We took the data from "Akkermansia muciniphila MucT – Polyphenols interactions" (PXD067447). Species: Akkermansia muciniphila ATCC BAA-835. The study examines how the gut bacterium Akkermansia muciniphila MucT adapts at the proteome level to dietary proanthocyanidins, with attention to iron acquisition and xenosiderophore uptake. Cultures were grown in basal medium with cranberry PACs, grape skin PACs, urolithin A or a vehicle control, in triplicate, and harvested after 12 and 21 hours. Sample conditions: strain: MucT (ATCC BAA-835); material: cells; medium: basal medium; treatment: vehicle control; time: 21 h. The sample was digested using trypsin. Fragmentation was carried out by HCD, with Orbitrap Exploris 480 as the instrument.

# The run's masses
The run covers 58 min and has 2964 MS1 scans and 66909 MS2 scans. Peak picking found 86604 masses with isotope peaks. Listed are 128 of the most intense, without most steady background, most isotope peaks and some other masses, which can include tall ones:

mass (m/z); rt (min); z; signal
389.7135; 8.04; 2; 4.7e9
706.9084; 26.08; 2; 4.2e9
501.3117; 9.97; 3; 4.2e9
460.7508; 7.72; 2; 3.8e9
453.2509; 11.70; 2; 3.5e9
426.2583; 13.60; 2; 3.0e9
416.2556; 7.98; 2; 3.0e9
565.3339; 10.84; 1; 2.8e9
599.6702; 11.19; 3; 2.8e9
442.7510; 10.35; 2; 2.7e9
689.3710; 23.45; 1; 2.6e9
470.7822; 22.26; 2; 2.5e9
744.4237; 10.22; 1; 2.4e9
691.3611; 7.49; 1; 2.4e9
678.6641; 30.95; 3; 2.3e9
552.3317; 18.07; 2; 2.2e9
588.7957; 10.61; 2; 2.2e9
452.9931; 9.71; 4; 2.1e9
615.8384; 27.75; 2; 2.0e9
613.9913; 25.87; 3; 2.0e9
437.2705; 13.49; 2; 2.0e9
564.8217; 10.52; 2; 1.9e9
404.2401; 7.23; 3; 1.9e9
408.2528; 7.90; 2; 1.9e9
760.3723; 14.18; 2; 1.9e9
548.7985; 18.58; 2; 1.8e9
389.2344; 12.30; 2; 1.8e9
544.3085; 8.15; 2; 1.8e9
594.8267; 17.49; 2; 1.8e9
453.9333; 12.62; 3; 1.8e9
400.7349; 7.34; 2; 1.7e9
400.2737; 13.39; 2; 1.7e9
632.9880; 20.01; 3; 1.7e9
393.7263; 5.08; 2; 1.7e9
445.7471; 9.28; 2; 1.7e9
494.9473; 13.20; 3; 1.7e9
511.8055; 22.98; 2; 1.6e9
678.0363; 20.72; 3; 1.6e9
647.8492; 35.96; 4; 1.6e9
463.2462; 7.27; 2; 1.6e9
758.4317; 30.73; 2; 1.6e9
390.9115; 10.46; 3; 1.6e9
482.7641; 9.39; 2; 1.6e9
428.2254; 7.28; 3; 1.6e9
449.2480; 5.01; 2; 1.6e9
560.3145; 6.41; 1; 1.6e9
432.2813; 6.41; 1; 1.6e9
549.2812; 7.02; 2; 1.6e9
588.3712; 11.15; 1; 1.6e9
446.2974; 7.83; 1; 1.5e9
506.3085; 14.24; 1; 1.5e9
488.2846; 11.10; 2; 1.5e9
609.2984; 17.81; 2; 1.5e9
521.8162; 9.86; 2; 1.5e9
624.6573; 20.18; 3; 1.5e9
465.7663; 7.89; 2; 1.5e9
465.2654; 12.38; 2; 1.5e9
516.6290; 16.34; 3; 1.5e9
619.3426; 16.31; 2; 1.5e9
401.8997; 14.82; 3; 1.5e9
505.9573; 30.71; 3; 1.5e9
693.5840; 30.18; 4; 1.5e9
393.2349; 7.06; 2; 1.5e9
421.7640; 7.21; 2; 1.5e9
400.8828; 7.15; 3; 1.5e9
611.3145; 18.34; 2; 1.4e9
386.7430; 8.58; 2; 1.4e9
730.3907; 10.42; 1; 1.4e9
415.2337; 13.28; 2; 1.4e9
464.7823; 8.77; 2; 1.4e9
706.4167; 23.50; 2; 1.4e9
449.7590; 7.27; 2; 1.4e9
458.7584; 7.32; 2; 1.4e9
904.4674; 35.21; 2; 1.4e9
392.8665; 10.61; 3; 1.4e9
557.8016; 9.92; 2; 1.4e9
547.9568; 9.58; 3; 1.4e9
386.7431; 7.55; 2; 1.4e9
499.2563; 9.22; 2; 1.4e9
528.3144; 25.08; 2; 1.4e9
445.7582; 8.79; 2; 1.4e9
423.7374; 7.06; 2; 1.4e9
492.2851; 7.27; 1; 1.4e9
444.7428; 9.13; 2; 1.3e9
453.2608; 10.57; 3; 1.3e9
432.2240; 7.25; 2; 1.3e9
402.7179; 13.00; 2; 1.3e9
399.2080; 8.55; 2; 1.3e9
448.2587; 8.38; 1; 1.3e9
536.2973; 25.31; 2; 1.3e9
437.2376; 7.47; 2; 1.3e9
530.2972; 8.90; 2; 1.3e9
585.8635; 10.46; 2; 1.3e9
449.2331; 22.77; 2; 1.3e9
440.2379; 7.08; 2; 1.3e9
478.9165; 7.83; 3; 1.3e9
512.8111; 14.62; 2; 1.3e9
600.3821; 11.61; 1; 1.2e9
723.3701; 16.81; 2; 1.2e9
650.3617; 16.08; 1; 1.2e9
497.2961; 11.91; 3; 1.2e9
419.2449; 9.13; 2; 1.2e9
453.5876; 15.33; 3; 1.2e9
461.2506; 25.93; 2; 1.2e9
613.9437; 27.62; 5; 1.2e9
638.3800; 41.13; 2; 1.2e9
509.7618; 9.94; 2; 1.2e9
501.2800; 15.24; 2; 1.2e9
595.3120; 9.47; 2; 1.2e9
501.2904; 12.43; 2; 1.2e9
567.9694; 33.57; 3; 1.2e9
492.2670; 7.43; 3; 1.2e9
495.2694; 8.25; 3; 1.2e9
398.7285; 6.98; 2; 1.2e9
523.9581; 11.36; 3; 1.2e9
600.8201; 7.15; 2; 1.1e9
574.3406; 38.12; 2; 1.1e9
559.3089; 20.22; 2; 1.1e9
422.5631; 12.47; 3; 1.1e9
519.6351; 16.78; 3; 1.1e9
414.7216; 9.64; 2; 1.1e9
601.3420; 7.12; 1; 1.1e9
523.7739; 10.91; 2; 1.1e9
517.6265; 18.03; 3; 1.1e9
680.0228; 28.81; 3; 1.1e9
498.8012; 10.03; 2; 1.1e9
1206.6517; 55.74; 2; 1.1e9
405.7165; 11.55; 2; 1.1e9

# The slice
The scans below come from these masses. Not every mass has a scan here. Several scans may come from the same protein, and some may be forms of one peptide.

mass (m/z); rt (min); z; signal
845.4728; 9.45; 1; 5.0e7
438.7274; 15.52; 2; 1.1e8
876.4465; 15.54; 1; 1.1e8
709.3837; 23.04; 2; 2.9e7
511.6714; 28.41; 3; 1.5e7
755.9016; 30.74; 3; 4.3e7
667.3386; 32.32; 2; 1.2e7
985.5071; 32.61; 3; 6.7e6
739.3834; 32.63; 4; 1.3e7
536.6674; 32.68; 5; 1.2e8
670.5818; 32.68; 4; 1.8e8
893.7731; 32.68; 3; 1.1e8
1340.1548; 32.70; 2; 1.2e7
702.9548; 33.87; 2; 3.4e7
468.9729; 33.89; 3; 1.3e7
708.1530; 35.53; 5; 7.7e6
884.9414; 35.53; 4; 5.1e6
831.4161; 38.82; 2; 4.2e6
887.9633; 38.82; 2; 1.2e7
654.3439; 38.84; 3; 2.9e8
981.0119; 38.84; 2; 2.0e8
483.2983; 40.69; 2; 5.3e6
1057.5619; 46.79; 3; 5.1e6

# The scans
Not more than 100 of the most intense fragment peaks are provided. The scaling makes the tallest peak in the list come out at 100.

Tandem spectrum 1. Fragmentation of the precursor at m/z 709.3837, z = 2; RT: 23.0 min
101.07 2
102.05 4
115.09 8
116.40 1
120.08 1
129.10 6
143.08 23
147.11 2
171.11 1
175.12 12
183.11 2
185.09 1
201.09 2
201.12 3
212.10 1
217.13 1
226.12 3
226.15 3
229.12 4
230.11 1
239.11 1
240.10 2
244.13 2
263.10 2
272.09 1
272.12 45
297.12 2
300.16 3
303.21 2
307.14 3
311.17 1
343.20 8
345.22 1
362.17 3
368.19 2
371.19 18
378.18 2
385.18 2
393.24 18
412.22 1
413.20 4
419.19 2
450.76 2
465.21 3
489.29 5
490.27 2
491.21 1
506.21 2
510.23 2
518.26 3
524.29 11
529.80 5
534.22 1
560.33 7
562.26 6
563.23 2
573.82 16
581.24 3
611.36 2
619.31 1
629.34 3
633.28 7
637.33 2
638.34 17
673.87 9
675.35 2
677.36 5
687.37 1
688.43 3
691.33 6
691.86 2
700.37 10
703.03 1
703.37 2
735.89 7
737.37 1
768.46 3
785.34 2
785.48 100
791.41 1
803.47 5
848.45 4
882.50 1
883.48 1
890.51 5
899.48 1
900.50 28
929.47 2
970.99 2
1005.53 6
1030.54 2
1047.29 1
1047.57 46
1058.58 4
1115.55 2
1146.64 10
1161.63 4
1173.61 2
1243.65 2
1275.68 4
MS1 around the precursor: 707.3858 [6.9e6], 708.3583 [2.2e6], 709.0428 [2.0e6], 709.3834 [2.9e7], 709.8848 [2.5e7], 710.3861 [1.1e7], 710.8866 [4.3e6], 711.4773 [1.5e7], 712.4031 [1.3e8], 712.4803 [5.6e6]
Labelled peaks:
- 102.05: imm(E)
- 115.09: a2
- 120.08: imm(F)
- 143.08: b2
- 175.12: y1
- 201.09: internal-AE
- 201.12: internal-EV-CO
- 226.15: internal-PK
- 229.12: internal-EV
- 244.13: a3
- 263.10: internal-FD
- 272.12: b3
- 300.16: internal-AEV
- 303.21: y2
- 343.20: a4
- 362.17: internal-VFD
- 371.19: b4
- 393.24: y6²⁺
- 412.22: internal-DPKA
- 450.76: y7²⁺
- 489.29: y3
- 518.26: b5
- 524.29: y8²⁺
- 560.33: y4
- 573.82: y9²⁺
- 611.36: internal-PKAWK
- 629.34: y10-H2O²⁺
- 633.28: b6
- 638.34: y10²⁺
- 673.87: y11²⁺
- 688.43: y5
- 700.37: parent-H2O²⁺
- 785.48: y6
- 882.50: y7-H2O
- 883.48: y7-NH3
- 900.50: y7
- 929.47: b9
- 1030.54: y8-NH3
- 1047.57: y8
- 1115.55: b10
- 1146.64: y9
- 1243.65: b11
- 1275.68: y10
Proposed sequence: AAEVFDPKAWKR [confident]

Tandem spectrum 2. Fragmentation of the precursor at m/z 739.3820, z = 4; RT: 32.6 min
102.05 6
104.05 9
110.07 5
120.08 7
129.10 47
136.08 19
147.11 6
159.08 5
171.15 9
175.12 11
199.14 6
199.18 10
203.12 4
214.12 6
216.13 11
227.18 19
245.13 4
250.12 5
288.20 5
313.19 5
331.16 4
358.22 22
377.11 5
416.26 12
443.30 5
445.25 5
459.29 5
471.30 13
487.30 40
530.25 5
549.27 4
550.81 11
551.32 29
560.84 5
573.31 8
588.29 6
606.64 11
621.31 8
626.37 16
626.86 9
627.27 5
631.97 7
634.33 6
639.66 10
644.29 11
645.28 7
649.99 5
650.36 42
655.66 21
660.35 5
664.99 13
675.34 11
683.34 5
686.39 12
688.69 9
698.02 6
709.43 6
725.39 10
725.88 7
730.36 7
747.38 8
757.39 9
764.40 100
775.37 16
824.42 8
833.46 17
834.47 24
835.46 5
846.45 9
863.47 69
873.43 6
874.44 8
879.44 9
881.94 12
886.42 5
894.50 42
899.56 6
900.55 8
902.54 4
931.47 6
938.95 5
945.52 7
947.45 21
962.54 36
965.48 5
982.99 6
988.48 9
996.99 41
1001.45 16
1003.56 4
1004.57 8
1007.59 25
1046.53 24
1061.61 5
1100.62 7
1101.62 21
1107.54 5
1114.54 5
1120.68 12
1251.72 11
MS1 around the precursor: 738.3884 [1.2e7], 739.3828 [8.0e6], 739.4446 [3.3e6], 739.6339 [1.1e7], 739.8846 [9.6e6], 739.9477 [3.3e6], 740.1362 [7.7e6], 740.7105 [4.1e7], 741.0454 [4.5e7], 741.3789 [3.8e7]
Labelled peaks:
- 102.05: imm(E)
- 104.05: imm(M)
- 136.08: imm(Y)
- 171.15: internal-VV-CO
- 175.12: y1
- 199.14: internal-VV
- 214.12: internal-VN
- 216.13: b2
- 288.20: y2
- 331.16: b3
- 416.26: y3
- 487.30: y4
- 530.25: b5
- 588.29: b15³⁺
- 627.27: b6-NH3
- 631.97: b16³⁺
- 650.36: y5
- 664.99: b17³⁺
- 698.02: b18³⁺
- 747.38: y6-NH3
- 757.39: b7
- 764.40: y6
- 824.42: b14²⁺
- 846.45: y7-NH3
- 863.47: y7
- 881.94: b15²⁺
- 886.42: b8
- 945.52: y8-NH3
- 947.45: b16²⁺
- 962.54: y8
- 988.48: b17-NH3²⁺
- 996.99: b17²⁺
- 1001.45: b9
- 1046.53: b18²⁺
- 1061.61: y9
- 1114.54: b10
Proposed sequence: SKDQANLEDIKKNYDMVVVNYAQLR [confident]
Apparently also in the isolation window: ASCDPGLFLQAAQR/2 at m/z 738.87, with b2 159.08, b4 377.11, y4 445.25, y5 573.31, y6 686.39, y7 833.46, y9 1003.56, y10 1100.62

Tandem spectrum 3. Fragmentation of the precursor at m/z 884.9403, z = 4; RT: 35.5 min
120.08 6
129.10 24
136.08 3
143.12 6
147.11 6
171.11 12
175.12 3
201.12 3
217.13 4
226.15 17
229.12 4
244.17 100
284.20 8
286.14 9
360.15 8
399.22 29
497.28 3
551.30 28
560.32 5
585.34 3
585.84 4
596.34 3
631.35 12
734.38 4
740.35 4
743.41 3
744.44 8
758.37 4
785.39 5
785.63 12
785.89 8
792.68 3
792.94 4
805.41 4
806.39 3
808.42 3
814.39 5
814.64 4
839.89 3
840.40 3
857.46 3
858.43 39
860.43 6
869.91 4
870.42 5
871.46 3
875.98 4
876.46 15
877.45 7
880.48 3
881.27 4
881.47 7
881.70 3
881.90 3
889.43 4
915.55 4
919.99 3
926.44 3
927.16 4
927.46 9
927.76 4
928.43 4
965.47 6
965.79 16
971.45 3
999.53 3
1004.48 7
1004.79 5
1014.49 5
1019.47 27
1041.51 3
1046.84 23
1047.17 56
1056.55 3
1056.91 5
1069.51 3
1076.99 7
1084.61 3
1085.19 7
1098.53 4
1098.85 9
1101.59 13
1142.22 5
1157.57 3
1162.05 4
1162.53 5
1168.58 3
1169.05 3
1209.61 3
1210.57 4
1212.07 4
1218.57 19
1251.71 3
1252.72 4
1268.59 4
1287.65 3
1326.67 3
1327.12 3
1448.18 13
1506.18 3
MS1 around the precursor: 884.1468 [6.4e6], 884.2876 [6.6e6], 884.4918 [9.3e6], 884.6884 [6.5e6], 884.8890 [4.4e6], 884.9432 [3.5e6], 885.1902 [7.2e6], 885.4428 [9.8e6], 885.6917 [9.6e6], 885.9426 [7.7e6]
Labelled peaks:
- 120.08: imm(F)
- 129.10: y1-H2O
- 143.12: a2
- 147.11: y1
- 171.11: b2
- 201.12: internal-LS
- 226.15: y2-H2O
- 229.12: internal-LD
- 244.17: y2
- 284.20: b3
- 286.14: internal-GLD
- 360.15: internal-DPF
- 399.22: b4
- 497.28: internal-PKAAE
- 551.30: y10²⁺
- 596.34: internal-PKAAEV
- 758.37: b7
- 805.41: y7
- 858.43: y8-H2O
- 860.43: y23³⁺
- 871.46: b8
- 889.43: y24³⁺
- 965.47: y26³⁺
- 1014.49: y27³⁺
- 1046.84: y28³⁺
- 1047.17: y28³⁺ iso1
- 1085.19: y29³⁺
- 1098.53: b30³⁺
- 1098.85: b30³⁺ iso1
- 1101.59: y10
- 1218.57: b22²⁺
- 1287.65: y12
Proposed sequence: LGLDPFDLSGETHRMHAMQLADPKAAEVFDPK [probable]

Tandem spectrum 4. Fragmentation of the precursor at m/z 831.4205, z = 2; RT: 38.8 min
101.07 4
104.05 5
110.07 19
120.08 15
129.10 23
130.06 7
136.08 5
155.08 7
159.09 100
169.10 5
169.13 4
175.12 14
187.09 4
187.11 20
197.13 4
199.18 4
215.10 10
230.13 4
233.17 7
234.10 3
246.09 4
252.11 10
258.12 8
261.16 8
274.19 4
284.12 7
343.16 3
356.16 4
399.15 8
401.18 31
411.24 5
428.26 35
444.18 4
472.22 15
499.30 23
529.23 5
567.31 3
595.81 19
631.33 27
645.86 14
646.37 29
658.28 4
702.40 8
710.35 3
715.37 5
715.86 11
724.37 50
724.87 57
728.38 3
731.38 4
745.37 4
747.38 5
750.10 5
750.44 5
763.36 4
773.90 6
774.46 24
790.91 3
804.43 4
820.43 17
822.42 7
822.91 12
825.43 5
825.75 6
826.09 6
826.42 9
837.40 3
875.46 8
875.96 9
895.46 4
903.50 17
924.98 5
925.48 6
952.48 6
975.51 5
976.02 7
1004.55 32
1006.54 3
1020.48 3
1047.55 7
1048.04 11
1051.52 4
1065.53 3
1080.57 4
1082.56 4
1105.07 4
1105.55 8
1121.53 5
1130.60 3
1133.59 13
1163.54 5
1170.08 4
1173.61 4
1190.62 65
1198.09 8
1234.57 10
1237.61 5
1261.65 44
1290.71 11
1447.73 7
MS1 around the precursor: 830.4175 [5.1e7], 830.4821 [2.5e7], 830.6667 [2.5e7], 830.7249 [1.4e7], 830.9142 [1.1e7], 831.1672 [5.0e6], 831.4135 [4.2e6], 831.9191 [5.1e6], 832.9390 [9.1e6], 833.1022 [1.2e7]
Labelled peaks:
- 120.08: imm(F)
- 155.08: internal-PG
- 159.09: imm(W)
- 169.10: internal-AP
- 175.12: y1
- 187.11: a2
- 215.10: b2
- 230.13: internal-WA-CO
- 258.12: internal-WA
- 274.19: y2
- 401.18: b3
- 411.24: y4-NH3
- 428.26: y4
- 472.22: b4
- 499.30: y5
- 595.81: y11²⁺
- 631.33: y12²⁺
- 646.37: y6
- 658.28: b6
- 715.37: y13-H2O²⁺
- 715.86: y13-NH3²⁺
- 724.37: y13²⁺
- 724.87: y13²⁺ iso1
- 773.90: y14²⁺
- 774.46: y7
- 822.91: parent-NH3²⁺
- 903.50: y8
- 1004.55: y9
- 1133.59: y10
- 1163.54: b10
- 1190.62: y11
- 1234.57: b11
- 1261.65: y12
- 1447.73: y13
Proposed sequence: DVWAGETEKFAPGVR [confident]

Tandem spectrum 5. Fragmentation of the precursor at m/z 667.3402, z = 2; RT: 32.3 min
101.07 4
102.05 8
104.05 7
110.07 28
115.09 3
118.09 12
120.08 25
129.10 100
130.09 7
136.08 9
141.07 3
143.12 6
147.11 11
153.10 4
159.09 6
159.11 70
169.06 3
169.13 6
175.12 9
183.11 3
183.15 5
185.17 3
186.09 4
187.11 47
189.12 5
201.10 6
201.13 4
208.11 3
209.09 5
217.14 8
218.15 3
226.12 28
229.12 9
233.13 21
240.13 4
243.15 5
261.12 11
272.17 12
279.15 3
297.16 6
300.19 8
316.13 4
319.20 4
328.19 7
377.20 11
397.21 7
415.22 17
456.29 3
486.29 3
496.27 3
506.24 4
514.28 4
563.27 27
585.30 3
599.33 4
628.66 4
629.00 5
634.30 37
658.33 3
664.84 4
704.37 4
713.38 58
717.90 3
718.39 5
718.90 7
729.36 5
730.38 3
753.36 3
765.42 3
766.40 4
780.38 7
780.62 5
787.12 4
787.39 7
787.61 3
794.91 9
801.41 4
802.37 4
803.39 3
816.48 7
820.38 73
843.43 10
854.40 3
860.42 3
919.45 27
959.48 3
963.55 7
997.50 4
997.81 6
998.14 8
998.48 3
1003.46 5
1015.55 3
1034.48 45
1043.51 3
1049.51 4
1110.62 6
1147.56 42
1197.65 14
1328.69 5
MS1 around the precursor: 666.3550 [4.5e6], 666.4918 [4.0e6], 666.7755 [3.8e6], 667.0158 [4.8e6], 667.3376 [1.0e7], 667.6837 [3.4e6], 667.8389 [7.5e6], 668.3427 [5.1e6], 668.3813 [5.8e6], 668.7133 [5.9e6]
Labelled peaks:
- 102.05: imm(E)
- 129.10: y1-H2O
- 130.09: y1-NH3
- 147.11: y1
- 159.09: imm(W)
- 159.11: a2
- 187.11: b2
- 300.19: b3
- 328.19: internal-VLD
- 377.20: y3
- 397.21: b4-H2O
- 415.22: b4
- 496.27: b5-H2O
- 506.24: y4
- 563.27: y5
- 634.30: y6
- 658.33: parent-H2O²⁺
- 802.37: y7-H2O
- 820.38: y7
- 919.45: y8
- 1034.48: y9
- 1147.56: y10
Proposed sequence: SVLDVWAGETEK [probable]
Apparently also in the isolation window: ANKPYPMSFFMRPITAK/3 at m/z 667.02, with b2 186.09, y2 218.15, y3 319.20, y7 816.48, y8 963.55, y9 1110.62, y10 1197.65, y11 1328.69

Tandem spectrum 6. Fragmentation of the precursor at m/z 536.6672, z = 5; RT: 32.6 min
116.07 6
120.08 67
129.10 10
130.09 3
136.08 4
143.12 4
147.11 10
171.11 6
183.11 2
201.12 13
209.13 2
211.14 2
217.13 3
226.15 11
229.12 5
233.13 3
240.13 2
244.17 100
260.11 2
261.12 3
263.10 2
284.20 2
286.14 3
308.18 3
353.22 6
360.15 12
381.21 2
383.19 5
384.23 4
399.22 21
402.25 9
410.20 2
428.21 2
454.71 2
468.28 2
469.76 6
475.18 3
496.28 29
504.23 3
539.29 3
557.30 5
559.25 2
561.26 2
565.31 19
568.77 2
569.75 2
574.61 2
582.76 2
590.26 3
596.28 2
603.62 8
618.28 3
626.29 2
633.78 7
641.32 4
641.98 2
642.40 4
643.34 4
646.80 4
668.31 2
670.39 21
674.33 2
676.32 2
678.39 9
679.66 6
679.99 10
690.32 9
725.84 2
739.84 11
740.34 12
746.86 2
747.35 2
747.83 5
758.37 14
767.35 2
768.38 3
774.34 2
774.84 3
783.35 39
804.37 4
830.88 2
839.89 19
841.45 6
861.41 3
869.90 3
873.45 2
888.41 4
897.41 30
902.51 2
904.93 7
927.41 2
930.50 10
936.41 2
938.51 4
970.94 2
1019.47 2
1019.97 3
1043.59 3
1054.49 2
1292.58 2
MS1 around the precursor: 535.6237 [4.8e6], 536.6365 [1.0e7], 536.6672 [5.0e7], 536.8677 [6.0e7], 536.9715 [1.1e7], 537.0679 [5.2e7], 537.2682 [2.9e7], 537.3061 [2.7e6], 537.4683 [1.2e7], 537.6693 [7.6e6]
Compared with scan 3, this peptide measures about 857.43 Da lighter. Shared peaks include that scan's b2, b3, b4, b7, y1 and y2. Shifted by that mass, divided by the ion's charge: that scan's y23³⁺ to 574.61 (y15³⁺ here), y24³⁺ to 603.62 (y16³⁺ here), y26³⁺ to 679.66 (y18³⁺ here).
Labelled peaks:
- 120.08: imm(F)
- 129.10: y1-H2O
- 130.09: y1-NH3
- 143.12: a2
- 147.11: y1
- 171.11: b2
- 183.11: internal-LS-H2O
- 201.12: internal-LS
- 226.15: y2-H2O
- 229.12: internal-LD
- 244.17: y2
- 260.11: internal-MQ
- 263.10: internal-FD
- 284.20: b3
- 286.14: internal-GLD
- 360.15: internal-DPF
- 381.21: b4-H2O
- 383.19: internal-GLDP
- 399.22: b4
- 428.21: internal-QLAD
- 468.28: a5
- 475.18: internal-DPFD
- 496.28: b5
- 574.61: y15³⁺
- 603.62: y16³⁺
- 641.32: y17³⁺
- 643.34: b6
- 679.66: y18³⁺
- 679.99: y18³⁺ iso1
- 758.37: b7
- 768.38: y13²⁺
- 861.41: y15²⁺
- 873.45: y8
- 904.93: y16²⁺
Proposed sequence: LGLDPFDLSGETHRMHAMQLADPK [confident]
Apparently also in the isolation window: RIEASLPYIYGIGR/3 at m/z 536.64, with y4 402.25, b5 557.30, y5 565.31, b6 670.39, y6 678.39, b8 930.50, y8 938.51, b9 1043.59

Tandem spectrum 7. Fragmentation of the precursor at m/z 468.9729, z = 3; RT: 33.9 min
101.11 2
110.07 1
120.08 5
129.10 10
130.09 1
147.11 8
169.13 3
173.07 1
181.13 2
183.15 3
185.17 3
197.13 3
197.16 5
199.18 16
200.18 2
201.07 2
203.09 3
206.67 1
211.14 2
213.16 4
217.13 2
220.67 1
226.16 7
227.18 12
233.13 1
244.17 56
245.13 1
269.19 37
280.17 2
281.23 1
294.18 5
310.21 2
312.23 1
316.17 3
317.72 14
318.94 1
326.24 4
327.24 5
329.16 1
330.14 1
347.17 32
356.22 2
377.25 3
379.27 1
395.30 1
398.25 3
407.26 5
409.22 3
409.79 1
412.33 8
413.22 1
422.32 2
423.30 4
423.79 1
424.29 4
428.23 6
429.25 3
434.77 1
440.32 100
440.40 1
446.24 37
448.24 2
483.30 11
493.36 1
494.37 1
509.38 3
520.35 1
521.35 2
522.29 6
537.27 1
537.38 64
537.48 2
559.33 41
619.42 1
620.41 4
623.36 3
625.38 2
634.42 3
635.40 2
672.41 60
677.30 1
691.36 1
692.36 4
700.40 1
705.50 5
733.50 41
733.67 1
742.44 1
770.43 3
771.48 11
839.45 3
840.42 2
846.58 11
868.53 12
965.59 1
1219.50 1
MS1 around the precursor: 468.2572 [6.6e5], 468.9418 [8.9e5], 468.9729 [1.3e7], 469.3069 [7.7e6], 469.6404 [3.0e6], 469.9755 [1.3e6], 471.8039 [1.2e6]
Labelled peaks:
- 101.11: a1
- 129.10: y1-H2O
- 130.09: y1-NH3
- 147.11: y1
- 169.13: internal-PV-CO
- 173.07: internal-CP-CO
- 185.17: internal-VI-CO
- 197.13: internal-PV
- 199.18: internal-LI-CO
- 201.07: internal-CP
- 203.09: internal-VC
- 211.14: b2-NH3
- 213.16: internal-VI
- 220.67: b4²⁺
- 226.16: y2-H2O
- 227.18: internal-LI
- 244.17: y2
- 269.19: b5²⁺
- 280.17: y5²⁺
- 294.18: internal-PPV
- 310.21: b3-NH3
- 312.23: internal-VVI
- 316.17: internal-IVC
- 317.72: b6²⁺
- 326.24: internal-VLI
- 327.24: b3
- 330.14: y3-NH3
- 347.17: y3
- 407.26: internal-VIPP
- 412.33: a4
- 413.22: internal-IVCP
- 422.32: b4-H2O
- 423.30: b4-NH3
- 423.79: b8²⁺
- 428.23: y4-H2O
- 429.25: internal-LIVC
- 434.77: y8²⁺
- 440.32: b4
- 446.24: y4
- 483.30: y9²⁺
- 509.38: a5
- 520.35: b5-NH3
- 521.35: b10-NH3²⁺
- 537.38: b5
- 559.33: y5
- 619.42: internal-PPVLIV
- 625.38: internal-PVLIVC
- 634.42: b6
- 672.41: y6
- 705.50: a7
- 733.50: b7
- 771.48: y7
- 846.58: b8
- 868.53: y8
- 965.59: y9
Proposed sequence: KVVIPPVLIVCPK [confident]

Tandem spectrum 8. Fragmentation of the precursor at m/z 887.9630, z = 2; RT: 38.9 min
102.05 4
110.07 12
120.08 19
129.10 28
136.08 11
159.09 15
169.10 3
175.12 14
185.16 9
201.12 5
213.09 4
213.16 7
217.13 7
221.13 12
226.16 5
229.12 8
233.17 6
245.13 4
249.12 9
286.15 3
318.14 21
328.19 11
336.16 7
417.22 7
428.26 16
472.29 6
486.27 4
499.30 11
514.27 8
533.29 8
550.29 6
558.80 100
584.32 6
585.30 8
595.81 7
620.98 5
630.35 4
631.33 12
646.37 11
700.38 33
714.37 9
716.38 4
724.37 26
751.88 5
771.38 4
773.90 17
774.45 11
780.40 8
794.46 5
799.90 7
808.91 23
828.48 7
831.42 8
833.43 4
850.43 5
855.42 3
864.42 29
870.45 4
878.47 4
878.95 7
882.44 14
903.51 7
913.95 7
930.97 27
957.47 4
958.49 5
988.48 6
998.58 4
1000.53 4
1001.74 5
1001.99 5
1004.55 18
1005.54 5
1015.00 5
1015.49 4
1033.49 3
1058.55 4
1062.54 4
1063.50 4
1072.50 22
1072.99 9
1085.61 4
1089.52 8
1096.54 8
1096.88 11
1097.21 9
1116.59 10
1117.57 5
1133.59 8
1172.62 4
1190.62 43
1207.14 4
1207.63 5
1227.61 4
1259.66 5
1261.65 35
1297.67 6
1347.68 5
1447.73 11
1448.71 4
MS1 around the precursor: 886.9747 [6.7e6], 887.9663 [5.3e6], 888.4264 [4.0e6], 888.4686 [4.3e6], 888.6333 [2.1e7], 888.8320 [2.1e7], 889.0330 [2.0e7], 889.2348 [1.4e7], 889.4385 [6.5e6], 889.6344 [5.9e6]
Against scan 4, the neutral mass is about 113.09 Da heavier. Shared peaks include that scan's y10, y11, y11²⁺, y12, y12²⁺, y13, y13²⁺ and y14²⁺. Moved by the same mass: that scan's b2 to 328.19 (b3 here), b3 to 514.27 (b4 here), b4 to 585.30 (b5 here).
Labelled peaks:
- 102.05: imm(E)
- 120.08: imm(F)
- 159.09: imm(W)
- 175.12: y1
- 201.12: a2
- 229.12: b2
- 328.19: b3
- 428.26: y4
- 486.27: a4
- 499.30: y5
- 514.27: b4
- 585.30: b5
- 595.81: y11²⁺
- 631.33: y12²⁺
- 646.37: y6
- 724.37: y13²⁺
- 773.90: y14²⁺
- 831.42: y15²⁺
- 878.95: parent-H2O²⁺
- 903.51: y8
- 1004.55: y9
- 1133.59: y10
- 1190.62: y11
- 1261.65: y12
- 1447.73: y13
Proposed sequence: LDVWAGETEKFAPGVR [confident]

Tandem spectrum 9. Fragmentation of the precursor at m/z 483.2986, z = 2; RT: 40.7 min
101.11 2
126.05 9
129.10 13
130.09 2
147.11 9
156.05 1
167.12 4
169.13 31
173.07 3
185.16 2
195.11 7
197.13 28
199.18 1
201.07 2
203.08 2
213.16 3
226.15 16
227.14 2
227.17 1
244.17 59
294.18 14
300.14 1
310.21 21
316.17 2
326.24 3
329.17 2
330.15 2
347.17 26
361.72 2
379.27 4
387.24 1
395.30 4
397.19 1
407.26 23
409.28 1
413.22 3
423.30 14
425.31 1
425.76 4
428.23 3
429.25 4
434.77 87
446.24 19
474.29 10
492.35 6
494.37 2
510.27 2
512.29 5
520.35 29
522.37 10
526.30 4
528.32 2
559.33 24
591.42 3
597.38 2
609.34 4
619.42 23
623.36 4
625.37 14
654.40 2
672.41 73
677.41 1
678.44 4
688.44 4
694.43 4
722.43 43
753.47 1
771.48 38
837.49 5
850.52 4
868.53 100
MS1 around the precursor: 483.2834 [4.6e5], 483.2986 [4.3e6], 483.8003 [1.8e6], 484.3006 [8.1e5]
Compared with scan 7, the neutral mass is about 439.31 Da lighter. Recurring here: scan 7's y2, y3, y4, y5, y6, y7, y8 and y8²⁺. Moved by the same mass: scan 7's b6 to 195.11 (b2 here), b7 to 294.18 (b3 here), b8 to 407.26 (b4 here).
Labelled peaks:
- 101.11: imm(K)
- 129.10: y1-H2O
- 130.09: y1-NH3
- 147.11: y1
- 167.12: a2
- 169.13: internal-PV-CO
- 173.07: internal-CP-CO
- 185.16: internal-VL-CO
- 195.11: b2
- 197.13: internal-PV
- 199.18: internal-LI-CO
- 201.07: internal-CP
- 203.08: internal-VC
- 213.16: internal-VL
- 226.15: y2-H2O
- 227.14: y2-NH3
- 227.17: internal-LI
- 244.17: y2
- 294.18: b3
- 300.14: internal-VCP
- 310.21: internal-PVL
- 316.17: internal-IVC
- 326.24: internal-VLI
- 329.17: y3-H2O
- 330.15: y3-NH3
- 347.17: y3
- 379.27: a4
- 407.26: b4
- 413.22: internal-IVCP
- 423.30: internal-PVLI
- 425.31: internal-VLIV
- 428.23: y4-H2O
- 429.25: internal-LIVC
- 434.77: y8²⁺
- 446.24: y4
- 474.29: parent-H2O²⁺
- 492.35: a5
- 520.35: b5
- 522.37: internal-PVLIV
- 559.33: y5
- 591.42: a6
- 619.42: b6
- 625.37: internal-PVLIVC
- 672.41: y6
- 694.43: a7
- 722.43: b7
- 771.48: y7
- 868.53: y8
Proposed sequence: PPVLIVCPK [confident]

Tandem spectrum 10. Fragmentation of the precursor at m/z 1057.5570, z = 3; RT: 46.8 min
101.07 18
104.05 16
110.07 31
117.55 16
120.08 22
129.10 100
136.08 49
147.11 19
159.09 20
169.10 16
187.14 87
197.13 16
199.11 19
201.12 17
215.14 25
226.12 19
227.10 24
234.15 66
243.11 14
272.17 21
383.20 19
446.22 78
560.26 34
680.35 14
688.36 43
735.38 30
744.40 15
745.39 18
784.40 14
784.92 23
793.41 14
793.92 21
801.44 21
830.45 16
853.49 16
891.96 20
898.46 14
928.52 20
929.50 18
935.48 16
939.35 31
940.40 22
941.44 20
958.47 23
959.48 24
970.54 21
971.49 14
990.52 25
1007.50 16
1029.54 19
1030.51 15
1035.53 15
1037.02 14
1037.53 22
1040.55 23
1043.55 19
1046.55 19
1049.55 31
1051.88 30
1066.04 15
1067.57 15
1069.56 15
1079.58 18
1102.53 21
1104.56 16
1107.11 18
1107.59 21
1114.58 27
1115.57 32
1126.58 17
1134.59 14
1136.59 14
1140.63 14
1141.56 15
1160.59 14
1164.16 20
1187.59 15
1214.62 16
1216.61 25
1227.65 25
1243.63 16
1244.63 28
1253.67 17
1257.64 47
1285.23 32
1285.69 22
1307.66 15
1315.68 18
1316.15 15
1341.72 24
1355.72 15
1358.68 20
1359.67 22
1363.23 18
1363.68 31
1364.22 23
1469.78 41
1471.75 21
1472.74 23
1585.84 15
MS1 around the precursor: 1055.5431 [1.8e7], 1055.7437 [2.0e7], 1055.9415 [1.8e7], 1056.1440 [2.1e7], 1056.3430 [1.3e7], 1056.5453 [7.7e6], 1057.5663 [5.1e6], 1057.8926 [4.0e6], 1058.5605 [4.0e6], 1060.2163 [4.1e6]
Labelled peaks:
- 101.07: imm(Q)
- 129.10: y1-H2O
- 147.11: y1
- 159.09: imm(W)
- 234.15: y2
- 446.22: y4
- 560.26: y5
- 688.36: y6
- 735.38: b13-NH3²⁺
- 784.40: y7-NH3
- 784.92: b14-NH3²⁺
- 793.41: b14²⁺
- 801.44: y7
- 929.50: y8
- 941.44: b9-NH3
- 958.47: b9
- 959.48: b9 iso1
- 1040.55: y9-NH3
- 1114.58: y10
- 1243.63: y11
- 1244.63: y11 iso1
- 1358.68: y12
- 1359.67: y12 iso1
- 1471.75: y13
- 1472.74: y13 iso1
- 1585.84: b14
Proposed sequence: VCGETLNQIKWLTVILDEGQQIKNPDSK as its M+1 isotope [probable]

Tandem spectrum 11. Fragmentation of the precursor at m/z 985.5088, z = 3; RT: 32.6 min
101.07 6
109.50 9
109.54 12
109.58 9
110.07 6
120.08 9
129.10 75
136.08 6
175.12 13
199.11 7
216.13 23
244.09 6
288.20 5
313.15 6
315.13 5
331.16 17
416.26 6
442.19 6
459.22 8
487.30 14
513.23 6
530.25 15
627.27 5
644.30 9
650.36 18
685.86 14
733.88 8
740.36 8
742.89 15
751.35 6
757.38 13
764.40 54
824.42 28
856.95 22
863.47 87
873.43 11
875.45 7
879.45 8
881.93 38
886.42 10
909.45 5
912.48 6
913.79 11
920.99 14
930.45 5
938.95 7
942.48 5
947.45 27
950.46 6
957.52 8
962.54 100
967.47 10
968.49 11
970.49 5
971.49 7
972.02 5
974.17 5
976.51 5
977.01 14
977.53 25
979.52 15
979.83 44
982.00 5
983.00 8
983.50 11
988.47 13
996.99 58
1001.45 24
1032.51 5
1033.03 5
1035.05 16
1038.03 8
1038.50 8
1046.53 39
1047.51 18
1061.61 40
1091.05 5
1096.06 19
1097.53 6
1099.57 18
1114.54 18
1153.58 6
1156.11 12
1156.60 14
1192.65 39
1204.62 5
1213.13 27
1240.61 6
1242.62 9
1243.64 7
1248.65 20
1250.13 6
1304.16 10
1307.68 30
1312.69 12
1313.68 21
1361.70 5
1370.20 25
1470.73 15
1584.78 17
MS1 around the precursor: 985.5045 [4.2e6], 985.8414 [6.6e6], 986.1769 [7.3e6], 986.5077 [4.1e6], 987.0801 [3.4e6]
The same neutral mass as scan 2, at another charge and at about the same time. The peaks in common include that scan's y2, y3, y4, y5, y6, y7, y8 and y9.
Labelled peaks:
- 101.07: imm(Q)
- 136.08: imm(Y)
- 175.12: y1
- 199.11: b2-NH3
- 216.13: b2
- 244.09: internal-DQ
- 288.20: y2
- 313.15: b3-H2O
- 315.13: internal-DQA
- 331.16: b3
- 416.26: y3
- 442.19: b4-NH3
- 459.22: b4
- 487.30: y4
- 513.23: b5-NH3
- 530.25: b5
- 627.27: b6-NH3
- 644.30: b6
- 650.36: y5
- 685.86: b12²⁺
- 733.88: b13-H2O²⁺
- 740.36: b7-NH3
- 742.89: b13²⁺
- 757.38: b7
- 764.40: y6
- 824.42: b14²⁺
- 856.95: y14²⁺
- 863.47: y7
- 873.43: b15-NH3²⁺
- 875.45: y22³⁺
- 881.93: b15²⁺
- 912.48: y15-NH3²⁺
- 913.79: y23³⁺
- 920.99: y15²⁺
- 938.95: b16-NH3²⁺
- 947.45: b16²⁺
- 962.54: y8
- 977.53: y16²⁺
- 979.83: parent-NH3³⁺
- 988.47: b17-NH3²⁺
- 996.99: b17²⁺
- 1001.45: b9
- 1035.05: y17²⁺
- 1046.53: b18²⁺
- 1061.61: y9
- 1091.05: y18-NH3²⁺
- 1096.06: b19²⁺
- 1099.57: y18²⁺
- 1114.54: b10
- 1156.11: y19²⁺
- 1192.65: y10
- 1204.62: y20-NH3²⁺
- 1213.13: y20²⁺
- 1248.65: y21²⁺
- 1304.16: y22-NH3²⁺
- 1307.68: y11
- 1312.69: y22²⁺
- 1370.20: y23²⁺
- 1470.73: y12
- 1584.78: y13
Proposed sequence: SKDQANLEDIKKNYDMVVVNYAQLR [confident]

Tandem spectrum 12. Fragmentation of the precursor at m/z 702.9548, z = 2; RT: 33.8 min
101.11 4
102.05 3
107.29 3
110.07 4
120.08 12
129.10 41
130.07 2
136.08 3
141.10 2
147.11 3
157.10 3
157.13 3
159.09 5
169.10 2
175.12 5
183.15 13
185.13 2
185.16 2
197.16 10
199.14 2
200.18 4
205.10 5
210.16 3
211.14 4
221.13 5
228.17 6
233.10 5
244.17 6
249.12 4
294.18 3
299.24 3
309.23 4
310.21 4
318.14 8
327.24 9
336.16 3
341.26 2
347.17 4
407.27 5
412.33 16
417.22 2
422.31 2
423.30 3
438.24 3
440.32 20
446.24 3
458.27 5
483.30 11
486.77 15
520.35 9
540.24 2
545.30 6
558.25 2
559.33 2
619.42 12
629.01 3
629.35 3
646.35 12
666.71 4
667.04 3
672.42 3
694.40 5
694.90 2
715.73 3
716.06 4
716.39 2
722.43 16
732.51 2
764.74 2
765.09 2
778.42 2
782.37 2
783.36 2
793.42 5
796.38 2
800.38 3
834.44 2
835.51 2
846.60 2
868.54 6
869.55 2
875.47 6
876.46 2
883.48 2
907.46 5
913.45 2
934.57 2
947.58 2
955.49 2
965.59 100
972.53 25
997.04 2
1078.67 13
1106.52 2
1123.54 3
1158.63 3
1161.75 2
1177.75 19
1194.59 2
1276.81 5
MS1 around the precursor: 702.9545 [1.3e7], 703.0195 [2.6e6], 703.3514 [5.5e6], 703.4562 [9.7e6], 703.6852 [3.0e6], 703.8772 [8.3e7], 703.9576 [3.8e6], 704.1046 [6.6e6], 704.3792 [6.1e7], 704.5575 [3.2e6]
Same neutral mass as scan 7, in a different charge state and at about the same time. The peaks in common include that scan's y2, y3, y4, y5, y6, y8, y9 and y9²⁺.
Labelled peaks:
- 101.11: a1
- 129.10: y1-H2O
- 147.11: y1
- 199.14: internal-VV
- 200.18: a2
- 210.16: b2-H2O
- 211.14: b2-NH3
- 228.17: b2
- 244.17: y2
- 294.18: internal-PPV
- 299.24: a3
- 309.23: b3-H2O
- 310.21: b3-NH3
- 327.24: b3
- 347.17: y3
- 407.27: internal-VIPP
- 412.33: a4
- 422.31: b4-H2O
- 423.30: b4-NH3
- 440.32: b4
- 446.24: y4
- 483.30: y9²⁺
- 520.35: b5-NH3
- 559.33: y5
- 619.42: internal-PPVLIV
- 672.42: y6
- 868.54: y8
- 965.59: y9
- 1078.67: y10
- 1161.75: b11
- 1177.75: y11
- 1276.81: y12
Proposed sequence: KVVIPPVLIVCPK [confident]
Apparently also in the isolation window: TFSVPPGFQSALR/2 at m/z 703.87, with y1 175.12, b2 249.12, b3 336.16, y8 875.47, y9 972.53, y11 1158.63

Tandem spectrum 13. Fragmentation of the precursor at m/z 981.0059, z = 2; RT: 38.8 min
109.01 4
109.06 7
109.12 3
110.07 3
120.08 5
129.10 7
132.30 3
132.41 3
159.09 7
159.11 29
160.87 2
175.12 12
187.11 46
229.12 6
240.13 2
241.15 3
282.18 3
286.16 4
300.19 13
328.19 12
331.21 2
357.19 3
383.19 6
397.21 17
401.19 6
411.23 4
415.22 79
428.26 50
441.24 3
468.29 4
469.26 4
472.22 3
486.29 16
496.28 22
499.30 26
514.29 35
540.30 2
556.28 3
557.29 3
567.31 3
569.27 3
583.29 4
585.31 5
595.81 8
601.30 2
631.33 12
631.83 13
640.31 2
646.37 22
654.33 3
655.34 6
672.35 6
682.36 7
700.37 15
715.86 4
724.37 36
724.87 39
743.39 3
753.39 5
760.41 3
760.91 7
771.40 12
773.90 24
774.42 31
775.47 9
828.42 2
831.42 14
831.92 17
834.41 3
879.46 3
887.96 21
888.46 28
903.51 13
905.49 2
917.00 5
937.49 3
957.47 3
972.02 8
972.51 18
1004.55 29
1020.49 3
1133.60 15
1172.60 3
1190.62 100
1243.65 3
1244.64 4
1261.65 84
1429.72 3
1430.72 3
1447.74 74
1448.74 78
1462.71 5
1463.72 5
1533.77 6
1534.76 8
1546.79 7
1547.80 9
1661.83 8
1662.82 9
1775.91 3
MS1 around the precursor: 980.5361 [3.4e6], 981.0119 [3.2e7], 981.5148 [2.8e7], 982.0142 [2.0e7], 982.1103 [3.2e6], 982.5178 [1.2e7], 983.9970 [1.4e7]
Against scan 8, this peptide measures about 186.09 Da heavier. The two peak together, so the shorter may have broken off the longer in the ion source. The peaks in common include scan 8's y11, y11²⁺, y12, y12²⁺, y13, y13²⁺, y14²⁺ and y15²⁺. Shifted by that mass: scan 8's b3 to 514.29 (b5 here), b4 to 700.37 (b6 here), b5 to 771.40 (b7 here).
Labelled peaks:
- 120.08: imm(F)
- 159.09: imm(W)
- 159.11: a2
- 175.12: y1
- 187.11: b2
- 229.12: internal-LD
- 282.18: b3-H2O
- 286.16: internal-VW
- 300.19: b3
- 328.19: internal-VLD
- 331.21: y3
- 397.21: b4-H2O
- 411.23: y4-NH3
- 415.22: b4
- 428.26: y4
- 486.29: a5
- 496.28: b5-H2O
- 499.30: y5
- 514.29: b5
- 595.81: y11²⁺
- 631.33: y12²⁺
- 631.83: y12²⁺ iso1
- 646.37: y6
- 682.36: b6-H2O
- 700.37: b6
- 715.86: y13-NH3²⁺
- 724.37: y13²⁺
- 724.87: y13²⁺ iso1
- 753.39: b7-H2O
- 771.40: b7
- 773.90: y14²⁺
- 828.42: b8
- 831.42: y15²⁺
- 831.92: y15²⁺ iso1
- 879.46: y16-NH3²⁺
- 887.96: y16²⁺
- 888.46: y16²⁺ iso1
- 903.51: y8
- 937.49: y17²⁺
- 957.47: b9
- 1004.55: y9
- 1133.60: y10
- 1172.60: y11-H2O
- 1190.62: y11
- 1243.65: y12-H2O
- 1244.64: y12-NH3
- 1261.65: y12
- 1429.72: y13-H2O
- 1430.72: y13-NH3
- 1447.74: y13
- 1448.74: y13 iso1
- 1462.71: b13
- 1463.72: b13 iso1
- 1533.77: b14
- 1534.76: b14 iso1
- 1546.79: y14
- 1547.80: y14 iso1
- 1661.83: y15
Proposed sequence: SVLDVWAGETEKFAPGVR [probable]

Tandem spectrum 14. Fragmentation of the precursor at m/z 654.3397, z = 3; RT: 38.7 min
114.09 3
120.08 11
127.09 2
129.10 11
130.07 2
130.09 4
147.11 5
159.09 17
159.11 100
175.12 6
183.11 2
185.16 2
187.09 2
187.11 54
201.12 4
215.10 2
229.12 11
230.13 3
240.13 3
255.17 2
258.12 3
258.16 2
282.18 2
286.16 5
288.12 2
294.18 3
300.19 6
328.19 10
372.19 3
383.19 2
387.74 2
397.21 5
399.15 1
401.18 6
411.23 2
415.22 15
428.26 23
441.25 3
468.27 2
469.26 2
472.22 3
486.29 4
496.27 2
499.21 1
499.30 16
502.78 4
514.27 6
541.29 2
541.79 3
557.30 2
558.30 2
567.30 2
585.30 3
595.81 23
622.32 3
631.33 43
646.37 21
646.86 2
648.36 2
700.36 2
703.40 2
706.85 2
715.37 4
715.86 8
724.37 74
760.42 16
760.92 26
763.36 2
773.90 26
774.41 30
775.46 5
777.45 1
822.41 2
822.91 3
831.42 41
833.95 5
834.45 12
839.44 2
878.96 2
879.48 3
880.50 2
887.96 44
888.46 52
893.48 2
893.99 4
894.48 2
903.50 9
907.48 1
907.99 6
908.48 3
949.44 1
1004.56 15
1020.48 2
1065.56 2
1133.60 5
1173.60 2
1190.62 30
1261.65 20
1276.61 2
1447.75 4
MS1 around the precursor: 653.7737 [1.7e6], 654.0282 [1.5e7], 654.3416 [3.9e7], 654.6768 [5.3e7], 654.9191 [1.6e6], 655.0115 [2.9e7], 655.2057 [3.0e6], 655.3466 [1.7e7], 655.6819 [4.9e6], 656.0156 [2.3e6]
The same neutral mass as scan 13, in a different charge state and at about the same time. Shared peaks include scan 13's y11, y11²⁺, y12, y12²⁺, y13²⁺, y14²⁺, y15²⁺ and y16²⁺.
Labelled peaks:
- 120.08: imm(F)
- 159.09: imm(W)
- 159.11: a2
- 175.12: y1
- 187.11: b2
- 201.12: internal-LD-CO
- 215.10: internal-DV
- 229.12: internal-LD
- 258.12: internal-WA
- 258.16: internal-VW-CO
- 282.18: b3-H2O
- 286.16: internal-VW
- 288.12: internal-GET
- 300.19: b3
- 328.19: internal-VLD
- 397.21: b4-H2O
- 401.18: internal-DVW
- 411.23: y4-NH3
- 415.22: b4
- 428.26: y4
- 496.27: b5-H2O
- 499.30: y5
- 502.78: y9²⁺
- 558.30: y10-H2O²⁺
- 567.30: y10²⁺
- 595.81: y11²⁺
- 622.32: y12-H2O²⁺
- 631.33: y12²⁺
- 646.37: y6
- 700.36: b6
- 715.37: y13-H2O²⁺
- 715.86: y13-NH3²⁺
- 724.37: y13²⁺
- 773.90: y14²⁺
- 774.41: y14²⁺ iso1
- 822.41: y15-H2O²⁺
- 822.91: y15-NH3²⁺
- 831.42: y15²⁺
- 878.96: y16-H2O²⁺
- 887.96: y16²⁺
- 888.46: y16²⁺ iso1
- 903.50: y8
- 1004.56: y9
- 1133.60: y10
- 1173.60: y11-NH3
- 1190.62: y11
- 1261.65: y12
Proposed sequence: SVLDVWAGETEKFAPGVR [probable]

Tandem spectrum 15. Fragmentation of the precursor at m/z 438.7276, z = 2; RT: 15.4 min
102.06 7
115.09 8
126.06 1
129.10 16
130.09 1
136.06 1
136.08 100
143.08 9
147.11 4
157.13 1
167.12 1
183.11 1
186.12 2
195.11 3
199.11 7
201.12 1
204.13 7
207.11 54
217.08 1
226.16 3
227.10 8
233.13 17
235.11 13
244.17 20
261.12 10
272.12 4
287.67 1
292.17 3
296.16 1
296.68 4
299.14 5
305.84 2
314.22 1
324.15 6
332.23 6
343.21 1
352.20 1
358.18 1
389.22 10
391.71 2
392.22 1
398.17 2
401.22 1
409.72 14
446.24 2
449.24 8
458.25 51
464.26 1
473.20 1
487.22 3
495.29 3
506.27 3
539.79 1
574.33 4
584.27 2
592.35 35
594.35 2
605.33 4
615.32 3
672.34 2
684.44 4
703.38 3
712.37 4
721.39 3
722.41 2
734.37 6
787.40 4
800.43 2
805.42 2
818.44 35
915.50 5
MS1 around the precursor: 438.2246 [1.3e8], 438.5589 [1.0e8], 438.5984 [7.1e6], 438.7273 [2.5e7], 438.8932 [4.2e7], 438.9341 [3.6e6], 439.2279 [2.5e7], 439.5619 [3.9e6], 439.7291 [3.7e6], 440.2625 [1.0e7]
Relative to scan 1, this peptide measures about 541.31 Da lighter. Recurring here: that scan's b2 and b3. Moved by the same mass: that scan's y5 to 147.11 (y1 here), y6 to 244.17 (y2 here), y8 to 506.27 (y4 here), y9 to 605.33 (y5 here), y10 to 734.37 (y6 here).
Labelled peaks:
- 102.06: imm(E)
- 115.09: a2
- 129.10: y1-H2O
- 130.09: y1-NH3
- 143.08: b2
- 147.11: y1
- 226.16: y2-H2O
- 244.17: y2
- 272.12: b3
- 506.27: y4
- 605.33: y5
- 734.37: y6
- 787.40: y7-H2O
- 805.42: y7
Proposed sequence: AAEVFDPK [probable]
Apparently also in the isolation window: AYYPPEPYKGK/3 at m/z 438.22, with y2 204.13, b2 235.11, y3 332.23, b3 398.17, y4 495.29, y5 592.35, y6 721.39, y7 818.44, y8 915.50

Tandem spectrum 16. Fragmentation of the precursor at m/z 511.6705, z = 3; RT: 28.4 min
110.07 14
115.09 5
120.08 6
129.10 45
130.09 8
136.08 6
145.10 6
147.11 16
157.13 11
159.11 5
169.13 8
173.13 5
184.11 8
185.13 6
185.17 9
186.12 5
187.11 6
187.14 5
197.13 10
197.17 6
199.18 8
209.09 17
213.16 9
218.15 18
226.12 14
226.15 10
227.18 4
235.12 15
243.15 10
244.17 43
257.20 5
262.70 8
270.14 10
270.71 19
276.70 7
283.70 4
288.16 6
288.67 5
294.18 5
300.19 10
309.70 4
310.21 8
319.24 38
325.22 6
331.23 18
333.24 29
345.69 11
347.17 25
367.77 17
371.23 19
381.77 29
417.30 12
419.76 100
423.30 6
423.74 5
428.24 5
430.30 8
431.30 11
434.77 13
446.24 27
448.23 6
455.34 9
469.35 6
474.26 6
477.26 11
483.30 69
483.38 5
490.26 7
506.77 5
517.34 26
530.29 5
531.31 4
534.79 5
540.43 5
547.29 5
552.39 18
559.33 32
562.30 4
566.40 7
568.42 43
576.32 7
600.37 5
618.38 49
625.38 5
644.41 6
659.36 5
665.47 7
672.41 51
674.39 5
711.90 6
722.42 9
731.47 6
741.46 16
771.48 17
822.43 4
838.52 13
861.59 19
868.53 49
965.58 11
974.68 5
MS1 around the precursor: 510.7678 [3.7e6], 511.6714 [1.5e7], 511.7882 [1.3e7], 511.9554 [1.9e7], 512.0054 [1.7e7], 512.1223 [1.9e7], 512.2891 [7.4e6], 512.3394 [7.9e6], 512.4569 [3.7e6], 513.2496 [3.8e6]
Compared with scan 7, this peptide measures about 128.09 Da heavier. Shared peaks include scan 7's y4, y5, y6, y7, y8, y8²⁺, y9 and y9²⁺. Moved by the same mass, divided by the ion's charge: that scan's b3 to 455.34 (b4 here), b4 to 568.42 (b5 here), b5 to 665.47 (b6 here), b5²⁺ to 333.24 (b6²⁺ here), b6²⁺ to 381.77 (b7²⁺ here).
Labelled peaks:
- 129.10: b2²⁺
- 130.09: y1-NH3
- 147.11: y1
- 169.13: internal-PV-CO
- 185.17: internal-VI-CO
- 197.13: internal-PV
- 199.18: internal-LI-CO
- 213.16: internal-VI
- 226.15: y2-H2O
- 227.18: internal-LI
- 244.17: y2
- 257.20: b2
- 294.18: internal-PPV
- 310.21: internal-VIP
- 333.24: b6²⁺
- 347.17: y3
- 381.77: b7²⁺
- 423.30: internal-PVLI
- 428.24: y4-H2O
- 431.30: b8²⁺
- 434.77: y8²⁺
- 446.24: y4
- 455.34: b4
- 483.30: y9²⁺
- 540.43: a5
- 559.33: y5
- 568.42: b5
- 625.38: internal-PVLIVC
- 665.47: b6
- 672.41: y6
- 771.48: y7
- 861.59: b8
- 868.53: y8
- 965.58: y9
- 974.68: b9
Proposed sequence: KKVVIPPVLIVCPK [confident]

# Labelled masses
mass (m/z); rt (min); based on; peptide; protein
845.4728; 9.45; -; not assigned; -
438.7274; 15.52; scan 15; AAEVFDPK; Non-specific serine/threonine protein kinase (B2UMN1)
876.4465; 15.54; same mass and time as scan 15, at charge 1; AAEVFDPK; Non-specific serine/threonine protein kinase (B2UMN1)
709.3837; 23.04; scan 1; AAEVFDPKAWKR; Non-specific serine/threonine protein kinase (B2UMN1)
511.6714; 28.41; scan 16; KKVVIPPVLIVCPK; Non-specific serine/threonine protein kinase (B2UMN1)
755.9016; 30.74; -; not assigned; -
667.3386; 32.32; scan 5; SVLDVWAGETEK; Non-specific serine/threonine protein kinase (B2UMN1)
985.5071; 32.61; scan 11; SKDQANLEDIKKNYDMVVVNYAQLR; Non-specific serine/threonine protein kinase (B2UMN1)
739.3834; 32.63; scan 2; SKDQANLEDIKKNYDMVVVNYAQLR; Non-specific serine/threonine protein kinase (B2UMN1)
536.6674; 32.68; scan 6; LGLDPFDLSGETHRMHAMQLADPK; Non-specific serine/threonine protein kinase (B2UMN1)
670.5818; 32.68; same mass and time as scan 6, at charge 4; LGLDPFDLSGETHRMHAMQLADPK; Non-specific serine/threonine protein kinase (B2UMN1)
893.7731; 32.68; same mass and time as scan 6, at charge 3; LGLDPFDLSGETHRMHAMQLADPK; Non-specific serine/threonine protein kinase (B2UMN1)
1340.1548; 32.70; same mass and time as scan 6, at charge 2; LGLDPFDLSGETHRMHAMQLADPK; Non-specific serine/threonine protein kinase (B2UMN1)
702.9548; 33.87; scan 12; KVVIPPVLIVCPK; Non-specific serine/threonine protein kinase (B2UMN1)
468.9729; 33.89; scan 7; KVVIPPVLIVCPK; Non-specific serine/threonine protein kinase (B2UMN1)
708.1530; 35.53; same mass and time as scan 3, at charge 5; LGLDPFDLSGETHRMHAMQLADPKAAEVFDPK; Non-specific serine/threonine protein kinase (B2UMN1)
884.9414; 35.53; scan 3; LGLDPFDLSGETHRMHAMQLADPKAAEVFDPK; Non-specific serine/threonine protein kinase (B2UMN1)
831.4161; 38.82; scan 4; DVWAGETEKFAPGVR; Non-specific serine/threonine protein kinase (B2UMN1)
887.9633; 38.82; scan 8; LDVWAGETEKFAPGVR; Non-specific serine/threonine protein kinase (B2UMN1)
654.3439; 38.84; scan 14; SVLDVWAGETEKFAPGVR; Non-specific serine/threonine protein kinase (B2UMN1)
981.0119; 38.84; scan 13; SVLDVWAGETEKFAPGVR; Non-specific serine/threonine protein kinase (B2UMN1)
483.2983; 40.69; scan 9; PPVLIVCPK; Non-specific serine/threonine protein kinase (B2UMN1)
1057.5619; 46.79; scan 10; VCGETLNQIKWLTVILDEGQQIKNPDSK as its M+1 isotope; Non-specific serine/threonine protein kinase (B2UMN1)

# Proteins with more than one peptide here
- Scans 1, 2, 3, 4, 5, 6, 7, 8, 9, 10, 11, 12, 13, 14, 15 and 16: 13 peptides of Non-specific serine/threonine protein kinase (Amuc_1769, B2UMN1). These scans cover residues 641-676, 754-785 and 791-843 of its 1171 residues.